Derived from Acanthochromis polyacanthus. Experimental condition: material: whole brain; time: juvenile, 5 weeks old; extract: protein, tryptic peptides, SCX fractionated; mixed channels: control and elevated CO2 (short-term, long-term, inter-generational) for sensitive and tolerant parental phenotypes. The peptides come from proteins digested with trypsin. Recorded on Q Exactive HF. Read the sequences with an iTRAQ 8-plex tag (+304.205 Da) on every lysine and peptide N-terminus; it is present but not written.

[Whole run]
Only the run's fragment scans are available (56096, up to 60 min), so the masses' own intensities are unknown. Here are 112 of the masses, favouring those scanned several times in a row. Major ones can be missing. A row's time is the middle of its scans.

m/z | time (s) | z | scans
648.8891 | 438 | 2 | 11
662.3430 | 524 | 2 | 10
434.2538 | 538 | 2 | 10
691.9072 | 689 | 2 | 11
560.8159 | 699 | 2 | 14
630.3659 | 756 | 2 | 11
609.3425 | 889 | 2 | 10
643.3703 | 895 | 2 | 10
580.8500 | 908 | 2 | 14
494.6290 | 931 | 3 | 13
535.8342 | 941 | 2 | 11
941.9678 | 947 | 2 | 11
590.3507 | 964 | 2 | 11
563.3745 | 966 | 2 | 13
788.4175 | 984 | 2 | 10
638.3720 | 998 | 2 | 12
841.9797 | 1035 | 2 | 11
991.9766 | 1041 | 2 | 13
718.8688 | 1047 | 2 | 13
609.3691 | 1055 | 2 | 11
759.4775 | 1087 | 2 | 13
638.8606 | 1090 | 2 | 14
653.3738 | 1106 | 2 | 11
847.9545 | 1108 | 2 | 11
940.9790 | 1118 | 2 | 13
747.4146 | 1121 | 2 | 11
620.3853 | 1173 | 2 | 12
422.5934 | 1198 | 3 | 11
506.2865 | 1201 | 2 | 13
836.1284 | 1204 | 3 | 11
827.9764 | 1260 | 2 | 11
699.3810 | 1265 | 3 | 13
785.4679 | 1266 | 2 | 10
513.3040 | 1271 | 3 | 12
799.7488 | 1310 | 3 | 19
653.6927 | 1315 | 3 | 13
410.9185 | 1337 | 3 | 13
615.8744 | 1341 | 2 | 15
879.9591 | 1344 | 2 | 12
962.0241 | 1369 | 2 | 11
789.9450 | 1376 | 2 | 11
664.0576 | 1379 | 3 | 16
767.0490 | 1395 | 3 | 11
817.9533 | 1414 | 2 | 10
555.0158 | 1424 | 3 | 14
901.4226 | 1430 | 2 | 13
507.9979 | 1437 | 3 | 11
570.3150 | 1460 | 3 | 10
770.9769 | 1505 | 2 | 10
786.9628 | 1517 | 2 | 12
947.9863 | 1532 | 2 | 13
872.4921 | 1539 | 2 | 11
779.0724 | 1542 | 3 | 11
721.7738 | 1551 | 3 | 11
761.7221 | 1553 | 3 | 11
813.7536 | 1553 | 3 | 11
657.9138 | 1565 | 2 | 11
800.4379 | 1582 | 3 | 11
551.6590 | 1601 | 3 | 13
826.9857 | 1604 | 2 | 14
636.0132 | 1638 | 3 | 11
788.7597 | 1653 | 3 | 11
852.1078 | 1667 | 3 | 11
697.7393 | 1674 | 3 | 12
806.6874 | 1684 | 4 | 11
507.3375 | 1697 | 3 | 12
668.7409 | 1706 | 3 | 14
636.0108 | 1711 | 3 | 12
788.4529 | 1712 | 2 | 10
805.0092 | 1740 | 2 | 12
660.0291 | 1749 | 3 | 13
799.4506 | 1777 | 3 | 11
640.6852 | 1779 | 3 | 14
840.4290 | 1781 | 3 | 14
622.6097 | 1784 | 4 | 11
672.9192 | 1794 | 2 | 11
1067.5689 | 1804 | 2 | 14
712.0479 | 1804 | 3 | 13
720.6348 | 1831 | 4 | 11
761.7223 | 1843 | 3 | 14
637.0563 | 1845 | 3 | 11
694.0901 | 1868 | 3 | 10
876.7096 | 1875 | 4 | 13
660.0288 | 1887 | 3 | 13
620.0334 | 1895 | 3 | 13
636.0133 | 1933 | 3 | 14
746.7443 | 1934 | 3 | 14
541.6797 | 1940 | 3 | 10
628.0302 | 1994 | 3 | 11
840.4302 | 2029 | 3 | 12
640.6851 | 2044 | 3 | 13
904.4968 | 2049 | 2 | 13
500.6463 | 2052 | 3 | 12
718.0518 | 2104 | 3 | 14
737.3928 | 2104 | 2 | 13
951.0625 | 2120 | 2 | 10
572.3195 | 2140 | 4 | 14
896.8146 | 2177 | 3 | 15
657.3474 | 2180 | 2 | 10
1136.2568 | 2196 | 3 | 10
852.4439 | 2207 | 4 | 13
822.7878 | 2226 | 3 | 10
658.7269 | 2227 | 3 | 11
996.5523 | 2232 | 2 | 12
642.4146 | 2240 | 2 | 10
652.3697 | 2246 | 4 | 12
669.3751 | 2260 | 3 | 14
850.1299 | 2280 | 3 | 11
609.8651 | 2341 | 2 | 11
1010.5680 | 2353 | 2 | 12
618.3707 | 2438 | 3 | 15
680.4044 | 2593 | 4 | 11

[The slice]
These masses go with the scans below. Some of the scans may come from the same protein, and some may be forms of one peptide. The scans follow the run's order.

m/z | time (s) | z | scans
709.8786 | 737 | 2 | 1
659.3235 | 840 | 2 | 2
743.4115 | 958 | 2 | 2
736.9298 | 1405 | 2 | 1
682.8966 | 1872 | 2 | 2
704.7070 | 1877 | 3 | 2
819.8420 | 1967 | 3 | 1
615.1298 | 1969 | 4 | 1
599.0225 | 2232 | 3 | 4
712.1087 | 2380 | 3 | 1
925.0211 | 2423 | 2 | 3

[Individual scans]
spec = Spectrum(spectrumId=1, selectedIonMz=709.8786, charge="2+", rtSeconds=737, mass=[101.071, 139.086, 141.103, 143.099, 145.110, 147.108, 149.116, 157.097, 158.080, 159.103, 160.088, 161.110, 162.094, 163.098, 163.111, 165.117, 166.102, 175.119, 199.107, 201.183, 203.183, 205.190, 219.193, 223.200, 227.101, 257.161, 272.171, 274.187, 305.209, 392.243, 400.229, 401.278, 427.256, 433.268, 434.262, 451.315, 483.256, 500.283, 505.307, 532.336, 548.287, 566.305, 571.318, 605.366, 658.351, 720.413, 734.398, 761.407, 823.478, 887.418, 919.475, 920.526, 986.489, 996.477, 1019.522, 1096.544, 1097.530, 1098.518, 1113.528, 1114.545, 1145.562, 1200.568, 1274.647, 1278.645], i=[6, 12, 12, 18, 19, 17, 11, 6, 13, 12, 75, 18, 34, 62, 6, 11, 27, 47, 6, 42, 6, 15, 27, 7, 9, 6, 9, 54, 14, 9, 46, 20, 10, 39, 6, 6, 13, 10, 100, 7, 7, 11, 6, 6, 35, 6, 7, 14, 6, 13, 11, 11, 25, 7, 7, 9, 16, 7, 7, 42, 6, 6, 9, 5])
Fragment matches: 175.119 [y(1) +R] | 274.187 [y(2) +V] | 500.283 [y(4) +PE] | 571.318 [y(5) +A] | 658.351 [y(6) +S] | 887.418 [y(8) +ND] | 986.489 [y(9) +V] | 433.268 [b(1) +Q] | 532.336 [b(2) +V] | 761.407 [b(4) +ND] | 919.475 [b(6) +SA] | 1145.562 [b(8) +PE] | 257.161 [y(2)-NH3] | 483.256 [y(4)-NH3] | 101.071 [immonium Q]
Putative peptide: QVNDSAPEVR
Confidence: near certain, 99%
From: Cytoskeleton associated protein 5 (A0A3Q1HL03)

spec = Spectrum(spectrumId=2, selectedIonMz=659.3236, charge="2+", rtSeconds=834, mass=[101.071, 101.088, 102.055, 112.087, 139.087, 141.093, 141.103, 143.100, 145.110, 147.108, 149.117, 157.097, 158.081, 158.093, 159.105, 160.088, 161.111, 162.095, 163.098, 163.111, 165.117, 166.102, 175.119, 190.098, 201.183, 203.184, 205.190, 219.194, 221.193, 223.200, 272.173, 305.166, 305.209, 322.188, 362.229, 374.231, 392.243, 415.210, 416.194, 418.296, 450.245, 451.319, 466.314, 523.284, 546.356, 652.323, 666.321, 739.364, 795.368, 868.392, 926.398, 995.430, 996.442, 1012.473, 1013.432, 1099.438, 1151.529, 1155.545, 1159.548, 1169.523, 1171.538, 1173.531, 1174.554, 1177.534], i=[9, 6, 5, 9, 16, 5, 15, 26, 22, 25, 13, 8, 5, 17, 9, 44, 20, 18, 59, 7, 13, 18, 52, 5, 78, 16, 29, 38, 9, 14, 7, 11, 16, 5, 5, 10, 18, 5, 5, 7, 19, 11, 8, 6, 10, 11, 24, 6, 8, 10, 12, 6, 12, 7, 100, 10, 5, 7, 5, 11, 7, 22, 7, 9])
Fragment matches: 175.119 [y(1) +R] | 322.188 [y(2) +F] | 450.245 [y(3) +Q] | 666.321 [y(5) +SE] | 795.368 [y(6) +E] | 926.398 [y(7) +M] | 392.243 [b(1) +S] | 523.284 [b(2) +M] | 652.323 [b(3) +E] | 739.364 [b(4) +S] | 868.392 [b(5) +E] | 996.442 [b(6) +Q] | 158.093 [y(1)-NH3] | 305.166 [y(2)-NH3] | 101.071 [immonium Q] | 102.055 [immonium E] | 112.087 [immonium R-NH3] | 305.209 [whole tag]
Putative peptide: SMESEQFR
Confidence: near certain, 99%
From: Leukotriene A(4) hydrolase (A0A3Q1FZF3)

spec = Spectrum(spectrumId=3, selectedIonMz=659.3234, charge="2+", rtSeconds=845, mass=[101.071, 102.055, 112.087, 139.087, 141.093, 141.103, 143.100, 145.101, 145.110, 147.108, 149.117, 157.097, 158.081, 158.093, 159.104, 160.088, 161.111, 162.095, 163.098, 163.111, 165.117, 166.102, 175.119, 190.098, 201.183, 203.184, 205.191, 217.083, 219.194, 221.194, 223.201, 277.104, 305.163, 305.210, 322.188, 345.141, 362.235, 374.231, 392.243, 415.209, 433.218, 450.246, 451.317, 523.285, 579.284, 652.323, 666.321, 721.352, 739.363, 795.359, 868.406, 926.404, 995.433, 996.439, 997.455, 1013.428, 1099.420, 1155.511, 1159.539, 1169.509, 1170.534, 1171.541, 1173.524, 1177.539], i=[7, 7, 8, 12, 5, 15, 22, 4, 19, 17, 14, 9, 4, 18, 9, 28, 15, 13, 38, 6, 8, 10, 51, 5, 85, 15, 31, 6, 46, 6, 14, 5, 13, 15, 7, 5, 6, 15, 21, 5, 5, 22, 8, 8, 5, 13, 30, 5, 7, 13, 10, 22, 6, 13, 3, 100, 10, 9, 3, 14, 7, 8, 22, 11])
Same precursor as scan 2 and at about the same time. Shared peaks include scan 2's b(4), b(5), y(1), y(2), y(3), y(5), y(6) and y(7).
Fragment matches: 175.119 [y(1) +R] | 322.188 [y(2) +F] | 450.246 [y(3) +Q] | 579.284 [y(4) +E] | 666.321 [y(5) +S] | 795.359 [y(6) +E] | 926.404 [y(7) +M] | 392.243 [b(1) +S] | 523.285 [b(2) +M] | 652.323 [b(3) +E] | 739.363 [b(4) +S] | 868.406 [b(5) +E] | 158.093 [y(1)-NH3] | 305.163 [y(2)-NH3] | 433.218 [y(3)-NH3] | 721.352 [b(4)-H2O] | 345.141 [internal-SEQ] | 101.071 [immonium Q] | 102.055 [immonium E] | 112.087 [immonium R-NH3] | 305.210 [whole tag]
Putative peptide: SMESEQFR
Confidence: near certain, 99%
From: Leukotriene A(4) hydrolase (A0A3Q1FZF3)

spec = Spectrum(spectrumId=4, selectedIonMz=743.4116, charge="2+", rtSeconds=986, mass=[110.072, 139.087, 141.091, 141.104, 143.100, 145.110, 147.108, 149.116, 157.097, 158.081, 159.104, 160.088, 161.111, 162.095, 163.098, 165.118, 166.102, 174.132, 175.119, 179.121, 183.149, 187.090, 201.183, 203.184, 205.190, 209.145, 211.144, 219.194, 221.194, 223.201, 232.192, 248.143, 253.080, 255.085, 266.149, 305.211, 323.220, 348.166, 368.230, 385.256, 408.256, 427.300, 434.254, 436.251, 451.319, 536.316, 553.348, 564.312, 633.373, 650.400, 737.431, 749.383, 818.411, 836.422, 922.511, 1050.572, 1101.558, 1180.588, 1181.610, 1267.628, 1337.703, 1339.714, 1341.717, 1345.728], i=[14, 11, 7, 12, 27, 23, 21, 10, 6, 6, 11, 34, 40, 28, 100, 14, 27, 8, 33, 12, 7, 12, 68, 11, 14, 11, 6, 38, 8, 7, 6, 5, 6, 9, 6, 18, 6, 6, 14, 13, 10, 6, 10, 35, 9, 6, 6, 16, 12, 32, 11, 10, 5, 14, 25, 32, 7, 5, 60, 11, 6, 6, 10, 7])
Fragment matches: 175.119 [y(1) +R] | 385.256 [y(3) +PI] | 553.348 [y(5) +PA] | 650.400 [y(6) +P] | 737.431 [y(7) +S] | 922.511 [y(9) +GQ] | 1050.572 [y(10) +Q] | 436.251 [b(1) +M] | 564.312 [b(2) +Q] | 749.383 [b(4) +GQ] | 836.422 [b(5) +S] | 1101.558 [b(8) +PPA] | 368.230 [y(3)-NH3] | 633.373 [y(6)-NH3] | 818.411 [b(5)-H2O] | 408.256 [a(1)] | 536.316 [a(2)] | 266.149 [internal-PPA] | 305.211 [whole tag]
Putative peptide: MQGQSPPAPIR
Confidence: near certain, 99%
From: Cytoskeleton associated protein 5 (A0A3Q1HL03)

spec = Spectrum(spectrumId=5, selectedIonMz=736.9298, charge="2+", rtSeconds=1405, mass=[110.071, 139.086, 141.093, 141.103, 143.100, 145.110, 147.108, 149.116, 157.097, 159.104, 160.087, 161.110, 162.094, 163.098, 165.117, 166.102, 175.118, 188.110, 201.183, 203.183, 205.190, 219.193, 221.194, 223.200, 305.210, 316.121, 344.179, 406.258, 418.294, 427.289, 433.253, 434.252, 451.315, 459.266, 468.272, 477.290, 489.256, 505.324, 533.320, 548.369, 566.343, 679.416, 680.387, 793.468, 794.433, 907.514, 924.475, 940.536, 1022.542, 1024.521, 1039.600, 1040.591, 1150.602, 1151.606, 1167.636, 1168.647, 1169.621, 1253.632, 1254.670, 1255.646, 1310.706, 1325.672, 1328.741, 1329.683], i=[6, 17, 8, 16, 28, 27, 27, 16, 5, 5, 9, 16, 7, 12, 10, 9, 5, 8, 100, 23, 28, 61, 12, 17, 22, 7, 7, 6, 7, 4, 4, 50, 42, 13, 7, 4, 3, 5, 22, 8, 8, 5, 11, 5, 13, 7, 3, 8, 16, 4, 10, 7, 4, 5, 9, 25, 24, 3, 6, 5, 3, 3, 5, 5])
Fragment matches: 451.315 [y(1) +K] | 566.343 [y(2) +D] | 793.468 [y(4) +NL] | 940.536 [y(5) +F] | 1039.600 [y(6) +V] | 434.252 [b(1) +E] | 533.320 [b(2) +V] | 680.387 [b(3) +F] | 794.433 [b(4) +N] | 907.514 [b(5) +L] | 1022.542 [b(6) +D] | 406.258 [a(1)] | 505.324 [a(2)] | 305.210 [whole tag]
Putative peptide: EVFNLDK
Confidence: near certain, 99%
From: Leukotriene A(4) hydrolase (A0A3Q1FZF3)

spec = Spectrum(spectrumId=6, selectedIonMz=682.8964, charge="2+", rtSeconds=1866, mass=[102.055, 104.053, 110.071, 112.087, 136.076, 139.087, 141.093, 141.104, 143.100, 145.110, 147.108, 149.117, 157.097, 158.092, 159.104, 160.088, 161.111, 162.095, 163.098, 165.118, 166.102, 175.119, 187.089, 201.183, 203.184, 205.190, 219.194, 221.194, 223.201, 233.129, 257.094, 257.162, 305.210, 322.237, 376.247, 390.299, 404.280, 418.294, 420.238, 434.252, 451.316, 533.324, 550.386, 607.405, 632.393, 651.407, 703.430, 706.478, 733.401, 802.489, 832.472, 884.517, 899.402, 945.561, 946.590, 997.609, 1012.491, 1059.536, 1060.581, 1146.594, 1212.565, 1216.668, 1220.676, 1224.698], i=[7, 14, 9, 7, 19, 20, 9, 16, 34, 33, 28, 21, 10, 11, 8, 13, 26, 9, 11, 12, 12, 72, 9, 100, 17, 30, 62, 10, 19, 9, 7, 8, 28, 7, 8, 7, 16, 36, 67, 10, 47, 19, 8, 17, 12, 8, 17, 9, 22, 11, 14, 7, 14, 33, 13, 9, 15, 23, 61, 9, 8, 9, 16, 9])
Fragment matches: 175.119 [y(1) +R] | 733.401 [y(7)] | 832.472 [y(8) +V] | 945.561 [y(9) +L] | 420.238 [b(1) +D] | 533.324 [b(2) +L] | 632.393 [b(3) +V] | 703.430 [b(4) +A] | 158.092 [y(1)-NH3] | 257.162 [y(2)-NH3] | 104.053 [immonium M] | 112.087 [immonium R-NH3]
Putative peptide: DLVAVMSAVR
Confidence: near certain, 99%
From: Leukotriene A(4) hydrolase (A0A3Q1FZF3)

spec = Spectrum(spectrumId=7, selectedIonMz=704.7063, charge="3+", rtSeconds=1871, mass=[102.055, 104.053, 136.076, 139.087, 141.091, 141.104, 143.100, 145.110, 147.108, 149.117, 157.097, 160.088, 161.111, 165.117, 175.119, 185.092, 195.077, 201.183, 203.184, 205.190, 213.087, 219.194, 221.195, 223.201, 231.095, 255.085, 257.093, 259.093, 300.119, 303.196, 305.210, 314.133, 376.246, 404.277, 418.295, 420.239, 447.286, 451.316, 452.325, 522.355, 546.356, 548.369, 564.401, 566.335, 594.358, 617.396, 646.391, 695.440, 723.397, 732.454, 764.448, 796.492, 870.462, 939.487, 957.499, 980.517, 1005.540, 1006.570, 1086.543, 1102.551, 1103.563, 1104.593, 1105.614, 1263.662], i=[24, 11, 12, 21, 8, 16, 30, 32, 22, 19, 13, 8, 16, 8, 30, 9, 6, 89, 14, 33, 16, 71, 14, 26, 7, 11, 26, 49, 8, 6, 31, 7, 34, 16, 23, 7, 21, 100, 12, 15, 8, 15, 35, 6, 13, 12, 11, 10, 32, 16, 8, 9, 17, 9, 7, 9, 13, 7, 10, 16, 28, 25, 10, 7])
Fragment matches: 451.316 [y(1) +K] | 564.401 [y(2) +L] | 695.440 [y(3) +M] | 796.492 [y(4) +T] | 376.246 [b(1) +A] | 447.286 [b(2) +A] | 594.358 [b(3) +F] | 723.397 [b(4) +E] | 870.462 [b(5) +F] | 957.499 [b(6) +S] | 1086.543 [b(7) +E] | 939.487 [b(6)-H2O] | 102.055 [immonium E] | 104.053 [immonium M] | 305.210 [whole tag]
Putative peptide: AAFEFSETETMLK
Confidence: near certain, 99%
From: Leukotriene A(4) hydrolase (A0A3Q1FZF3)

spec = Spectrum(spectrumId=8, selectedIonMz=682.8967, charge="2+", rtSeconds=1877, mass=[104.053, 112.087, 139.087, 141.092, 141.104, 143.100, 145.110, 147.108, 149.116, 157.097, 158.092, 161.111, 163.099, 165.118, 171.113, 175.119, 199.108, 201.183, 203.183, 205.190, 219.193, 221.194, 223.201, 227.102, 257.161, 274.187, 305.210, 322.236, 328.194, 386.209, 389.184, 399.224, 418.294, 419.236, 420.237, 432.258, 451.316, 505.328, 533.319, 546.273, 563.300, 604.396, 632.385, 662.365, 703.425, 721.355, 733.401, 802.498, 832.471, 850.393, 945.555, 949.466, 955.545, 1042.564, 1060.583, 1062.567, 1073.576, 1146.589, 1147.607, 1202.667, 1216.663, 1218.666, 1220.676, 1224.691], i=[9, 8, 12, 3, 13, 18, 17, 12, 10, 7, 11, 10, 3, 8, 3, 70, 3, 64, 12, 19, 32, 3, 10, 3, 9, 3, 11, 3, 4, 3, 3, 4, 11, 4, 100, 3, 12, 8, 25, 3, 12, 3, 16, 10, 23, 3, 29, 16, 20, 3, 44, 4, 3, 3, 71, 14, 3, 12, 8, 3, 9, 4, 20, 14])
The same precursor as scan 6 and at about the same time. Recurring here: that scan's b(1), b(2), b(3), b(4), y(1), y(7), y(8) and y(9).
Fragment matches: 175.119 [y(1) +R] | 274.187 [y(2) +V] | 432.258 [y(4) +SA] | 563.300 [y(5) +M] | 662.365 [y(6) +V] | 733.401 [y(7) +A] | 832.471 [y(8) +V] | 945.555 [y(9) +L] | 420.237 [b(1) +D] | 533.319 [b(2) +L] | 632.385 [b(3) +V] | 703.425 [b(4) +A] | 802.498 [b(5) +V] | 158.092 [y(1)-NH3] | 257.161 [y(2)-NH3] | 328.194 [y(3)-NH3] | 546.273 [y(5)-NH3] | 505.328 [a(2)] | 604.396 [a(3)] | 171.113 [internal-VA] | 389.184 [internal-AVMS] | 104.053 [immonium M] | 112.087 [immonium R-NH3] | 305.210 [whole tag]
Putative peptide: DLVAVMSAVR
Confidence: near certain, 99%
From: Leukotriene A(4) hydrolase (A0A3Q1FZF3)

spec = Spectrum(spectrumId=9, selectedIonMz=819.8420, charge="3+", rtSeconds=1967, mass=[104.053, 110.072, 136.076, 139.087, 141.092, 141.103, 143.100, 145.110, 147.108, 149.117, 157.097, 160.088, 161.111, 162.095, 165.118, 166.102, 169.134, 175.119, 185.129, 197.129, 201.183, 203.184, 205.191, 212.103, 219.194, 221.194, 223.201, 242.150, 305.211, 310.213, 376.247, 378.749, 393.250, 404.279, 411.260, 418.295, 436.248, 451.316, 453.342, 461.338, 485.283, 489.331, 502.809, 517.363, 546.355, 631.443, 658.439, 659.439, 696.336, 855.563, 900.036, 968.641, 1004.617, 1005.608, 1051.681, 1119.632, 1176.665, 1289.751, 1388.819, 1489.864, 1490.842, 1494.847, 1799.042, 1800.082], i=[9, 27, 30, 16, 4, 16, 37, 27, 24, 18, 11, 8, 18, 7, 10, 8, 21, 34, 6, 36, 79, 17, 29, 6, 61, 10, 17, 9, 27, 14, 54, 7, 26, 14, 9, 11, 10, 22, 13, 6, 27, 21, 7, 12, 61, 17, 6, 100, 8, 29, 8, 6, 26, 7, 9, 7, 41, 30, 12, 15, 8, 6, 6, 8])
Fragment matches: 175.119 [y(1) +R] | 485.283 [y(4) +PNV] | 1004.617 [y(6) +SK] | 502.809 [y(6)^2] | 1119.632 [y(7) +D] | 1176.665 [y(8) +G] | 1289.751 [y(9) +L] | 1388.819 [y(10) +V] | 1489.864 [y(11) +T] | 1799.042 [y(14) +PVI] | 900.036 [y(14)^2] | 376.247 [b(1) +A] | 489.331 [b(2) +L] | 546.355 [b(3) +G] | 659.439 [b(4) +I] | 855.563 [b(6) +PV] | 968.641 [b(7) +I] | 1051.681 [b(8)-H2O] | 461.338 [a(2)] | 631.443 [a(4)] | 310.213 [internal-IPV] | 411.260 [internal-PVIT] | 305.211 [whole tag]
Putative peptide: ALGIPVITVLGDSKPNVR
Confidence: near certain, 99%
From: Cytoskeleton associated protein 5 (A0A3Q1HL03)

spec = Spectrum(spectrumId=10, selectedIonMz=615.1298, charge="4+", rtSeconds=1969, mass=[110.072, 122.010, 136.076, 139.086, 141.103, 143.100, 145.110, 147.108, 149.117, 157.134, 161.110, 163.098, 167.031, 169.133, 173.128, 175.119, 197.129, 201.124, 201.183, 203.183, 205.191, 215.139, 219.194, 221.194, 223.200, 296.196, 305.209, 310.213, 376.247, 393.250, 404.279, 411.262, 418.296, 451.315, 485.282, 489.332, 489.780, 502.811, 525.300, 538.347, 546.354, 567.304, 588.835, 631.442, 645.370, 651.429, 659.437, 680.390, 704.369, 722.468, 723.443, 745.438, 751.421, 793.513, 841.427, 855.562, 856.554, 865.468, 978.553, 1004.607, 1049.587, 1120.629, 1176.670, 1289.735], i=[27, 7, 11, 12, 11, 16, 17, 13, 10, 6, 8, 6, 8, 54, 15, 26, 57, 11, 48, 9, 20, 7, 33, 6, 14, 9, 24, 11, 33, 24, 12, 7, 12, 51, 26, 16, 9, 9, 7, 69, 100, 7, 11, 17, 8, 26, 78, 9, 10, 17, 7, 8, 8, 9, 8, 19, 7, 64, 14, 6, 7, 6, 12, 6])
Same neutral mass as scan 9, in a different charge state and at about the same time. The peaks in common include that scan's b(4), b(6), y(1), y(4), y(6), y(6)^2, y(8) and y(9).
Fragment matches: 175.119 [y(1) +R] | 485.282 [y(4) +PNV] | 1004.607 [y(6) +SK] | 502.811 [y(6)^2] | 1176.670 [y(8) +GD] | 588.835 [y(8)^2] | 1289.735 [y(9) +L] | 645.370 [y(9)^2] | 745.438 [y(11)^2 +TV] | 376.247 [b(1) +A] | 489.332 [b(2) +L] | 546.354 [b(3) +G] | 659.437 [b(4) +I] | 855.562 [b(6) +PV] | 631.442 [a(4)] | 310.213 [internal-IPV] | 411.262 [internal-PVIT] | 305.209 [whole tag]
Putative peptide: ALGIPVITVLGDSKPNVR
Confidence: near certain, 99%
From: Cytoskeleton associated protein 5 (A0A3Q1HL03)
Apparently also in the isolation window: DFLAGGIAAAISK [z=3] - 451.315 [y(1)] | 538.347 [y(2)] | 567.304 [b(2)] | 651.429 [y(3)] | 680.390 [b(3)] | 722.468 [y(4)] | 865.468 [b(6)] | 978.553 [b(7)] | 1049.587 [b(8)] | 1120.629 [b(9)]

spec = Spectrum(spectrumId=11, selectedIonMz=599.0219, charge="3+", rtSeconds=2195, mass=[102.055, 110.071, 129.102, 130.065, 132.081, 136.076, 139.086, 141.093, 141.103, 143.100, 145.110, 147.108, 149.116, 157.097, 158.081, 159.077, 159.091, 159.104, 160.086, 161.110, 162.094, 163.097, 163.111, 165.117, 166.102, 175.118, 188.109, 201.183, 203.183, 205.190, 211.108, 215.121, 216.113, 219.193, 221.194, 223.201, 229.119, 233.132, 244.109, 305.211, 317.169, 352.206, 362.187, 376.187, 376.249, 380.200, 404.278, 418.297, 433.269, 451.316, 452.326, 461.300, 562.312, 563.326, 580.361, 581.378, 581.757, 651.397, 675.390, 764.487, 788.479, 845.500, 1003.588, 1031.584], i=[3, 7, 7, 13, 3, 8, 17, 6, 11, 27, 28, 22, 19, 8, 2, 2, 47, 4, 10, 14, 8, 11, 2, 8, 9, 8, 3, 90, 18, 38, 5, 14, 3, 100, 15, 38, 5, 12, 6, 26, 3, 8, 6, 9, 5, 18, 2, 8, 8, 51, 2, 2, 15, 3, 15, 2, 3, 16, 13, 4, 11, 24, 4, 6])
Fragment matches: 451.316 [y(1) +K] | 580.361 [y(2) +E] | 651.397 [y(3) +A] | 764.487 [y(4) +L] | 433.269 [b(1) +Q] | 562.312 [b(2) +E] | 675.390 [b(3) +L] | 788.479 [b(4) +L] | 845.500 [b(5) +G] | 1031.584 [b(6) +W] | 563.326 [y(2)-NH3] | 1003.588 [a(6)] | 102.055 [immonium E] | 159.091 [immonium W] | 305.211 [whole tag]
Putative peptide: QELLGWLAEK
Confidence: near certain, 99%
From: Cytoskeleton associated protein 5 (A0A3Q1HL03)

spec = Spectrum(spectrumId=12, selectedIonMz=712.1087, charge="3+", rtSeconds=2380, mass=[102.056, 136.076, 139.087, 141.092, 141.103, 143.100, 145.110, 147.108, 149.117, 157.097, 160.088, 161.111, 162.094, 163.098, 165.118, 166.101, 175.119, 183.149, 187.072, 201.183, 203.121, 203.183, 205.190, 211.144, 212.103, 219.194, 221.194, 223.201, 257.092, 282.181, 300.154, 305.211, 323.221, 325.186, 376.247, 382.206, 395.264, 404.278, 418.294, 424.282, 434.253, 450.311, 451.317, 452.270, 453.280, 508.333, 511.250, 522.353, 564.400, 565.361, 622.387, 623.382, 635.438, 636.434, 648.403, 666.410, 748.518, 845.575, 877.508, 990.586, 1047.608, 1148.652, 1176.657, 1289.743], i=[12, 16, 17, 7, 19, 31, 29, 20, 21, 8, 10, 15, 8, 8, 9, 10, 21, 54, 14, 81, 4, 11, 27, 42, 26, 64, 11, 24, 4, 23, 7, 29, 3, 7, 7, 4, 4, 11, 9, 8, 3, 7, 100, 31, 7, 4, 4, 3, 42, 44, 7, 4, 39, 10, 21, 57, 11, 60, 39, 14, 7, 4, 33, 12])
Fragment matches: 451.317 [y(1) +K] | 564.400 [y(2) +L] | 635.438 [y(3) +A] | 748.518 [y(4) +L] | 845.575 [y(5) +P] | 565.361 [b(2) +FI] | 666.410 [b(3) +T] | 877.508 [b(5) +PN] | 990.586 [b(6) +I] | 1047.608 [b(7) +G] | 1176.657 [b(8) +E] | 1289.743 [b(9) +L] | 648.403 [b(3)-H2O] | 424.282 [a(1)] | 1148.652 [a(8)] | 282.181 [internal-PLA] | 300.154 [internal-IGE] | 325.186 [internal-PNI] | 382.206 [internal-PNIG] | 395.264 [internal-LPLA] | 511.250 [internal-PNIGE] | 102.056 [immonium E] | 305.211 [whole tag]
Putative peptide: FITPNIGELPLALK
Confidence: near certain, 99%
From: Cytoskeleton associated protein 5 (A0A3Q1HL03)

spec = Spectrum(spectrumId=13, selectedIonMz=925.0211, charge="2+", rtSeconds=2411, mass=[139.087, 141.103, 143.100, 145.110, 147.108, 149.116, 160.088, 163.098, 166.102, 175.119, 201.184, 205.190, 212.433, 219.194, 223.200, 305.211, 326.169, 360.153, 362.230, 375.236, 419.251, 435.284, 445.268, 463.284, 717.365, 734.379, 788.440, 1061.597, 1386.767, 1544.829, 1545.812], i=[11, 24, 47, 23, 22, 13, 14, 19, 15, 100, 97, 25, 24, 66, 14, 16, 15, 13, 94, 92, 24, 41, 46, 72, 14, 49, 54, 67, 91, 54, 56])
Fragment matches: 175.119 [y(1) +R] | 375.236 [y(3) +LS] | 734.379 [y(6) +PFD] | 1061.597 [y(9) +ITL] | 1386.767 [y(12) +PLD] | 362.230 [b(1) +G] | 463.284 [b(2) +T] | 788.440 [b(5) +PLD] | 717.365 [y(6)-NH3] | 445.268 [b(2)-H2O] | 435.284 [a(2)] | 326.169 [internal-PLD] | 360.153 [internal-PFD] | 305.211 [whole tag]
Putative peptide: GTPLDITLPFDLSR
Confidence: very likely, 90%
From: Leukotriene A(4) hydrolase (A0A3Q1FZF3)

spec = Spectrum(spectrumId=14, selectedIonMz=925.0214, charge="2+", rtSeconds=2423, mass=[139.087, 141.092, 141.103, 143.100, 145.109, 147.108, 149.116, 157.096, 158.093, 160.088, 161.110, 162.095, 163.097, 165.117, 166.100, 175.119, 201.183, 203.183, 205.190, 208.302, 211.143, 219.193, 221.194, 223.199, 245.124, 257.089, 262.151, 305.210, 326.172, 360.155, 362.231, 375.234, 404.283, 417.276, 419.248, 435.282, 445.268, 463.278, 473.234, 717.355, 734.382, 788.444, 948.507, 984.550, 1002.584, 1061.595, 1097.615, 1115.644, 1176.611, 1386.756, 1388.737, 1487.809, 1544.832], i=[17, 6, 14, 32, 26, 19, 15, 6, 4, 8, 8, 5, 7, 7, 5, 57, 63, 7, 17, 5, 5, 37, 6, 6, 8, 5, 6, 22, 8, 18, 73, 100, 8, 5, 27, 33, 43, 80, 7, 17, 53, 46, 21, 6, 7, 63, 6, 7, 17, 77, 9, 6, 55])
Same precursor as scan 13 and at about the same time. The peaks in common include scan 13's b(1), b(2), b(5), y(1), y(3), y(6), y(9) and y(12).
Fragment matches: 175.119 [y(1) +R] | 262.151 [y(2) +S] | 375.234 [y(3) +L] | 734.382 [y(6) +PFD] | 948.507 [y(8) +TL] | 1061.595 [y(9) +I] | 1176.611 [y(10) +D] | 1386.756 [y(12) +PL] | 1487.809 [y(13) +T] | 362.231 [b(1) +G] | 463.278 [b(2) +T] | 788.444 [b(5) +PLD] | 1002.584 [b(7) +IT] | 1115.644 [b(8) +L] | 158.093 [y(1)-NH3] | 245.124 [y(2)-NH3] | 473.234 [y(4)-NH3] | 717.355 [y(6)-NH3] | 445.268 [b(2)-H2O] | 984.550 [b(7)-H2O] | 435.282 [a(2)] | 211.143 [internal-PL] | 326.172 [internal-PLD] | 360.155 [internal-PFD] | 305.210 [whole tag]
Putative peptide: GTPLDITLPFDLSR
Confidence: near certain, 99%
From: Leukotriene A(4) hydrolase (A0A3Q1FZF3)

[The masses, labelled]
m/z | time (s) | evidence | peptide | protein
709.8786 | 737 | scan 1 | QVNDSAPEVR | Cytoskeleton associated protein 5 (A0A3Q1HL03)
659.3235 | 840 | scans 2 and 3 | SMESEQFR | Leukotriene A(4) hydrolase (A0A3Q1FZF3)
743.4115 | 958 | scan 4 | MQGQSPPAPIR | Cytoskeleton associated protein 5 (A0A3Q1HL03)
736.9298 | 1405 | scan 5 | EVFNLDK | Leukotriene A(4) hydrolase (A0A3Q1FZF3)
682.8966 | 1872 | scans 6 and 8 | DLVAVMSAVR | Leukotriene A(4) hydrolase (A0A3Q1FZF3)
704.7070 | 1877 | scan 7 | AAFEFSETETMLK | Leukotriene A(4) hydrolase (A0A3Q1FZF3)
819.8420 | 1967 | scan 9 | ALGIPVITVLGDSKPNVR | Cytoskeleton associated protein 5 (A0A3Q1HL03)
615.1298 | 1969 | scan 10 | ALGIPVITVLGDSKPNVR | Cytoskeleton associated protein 5 (A0A3Q1HL03)
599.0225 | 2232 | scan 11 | QELLGWLAEK | Cytoskeleton associated protein 5 (A0A3Q1HL03)
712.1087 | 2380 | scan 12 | FITPNIGELPLALK | Cytoskeleton associated protein 5 (A0A3Q1HL03)
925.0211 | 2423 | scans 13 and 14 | GTPLDITLPFDLSR | Leukotriene A(4) hydrolase (A0A3Q1FZF3)

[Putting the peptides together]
- Scans 1, 4, 9, 10, 11 and 12: 5 peptides of Cytoskeleton associated protein 5 (A0A3Q1HL03). These scans cover residues 378-387, 698-708, 780-793, 828-845 and 883-892 of its 1891 residues.
- Scans 2, 3, 5, 6, 7, 8, 13 and 14: 5 peptides of Leukotriene A(4) hydrolase (A0A3Q1FZF3). These scans cover residues 132-145, 214-223, 279-291, 380-387 and 622-628 of its 666 residues.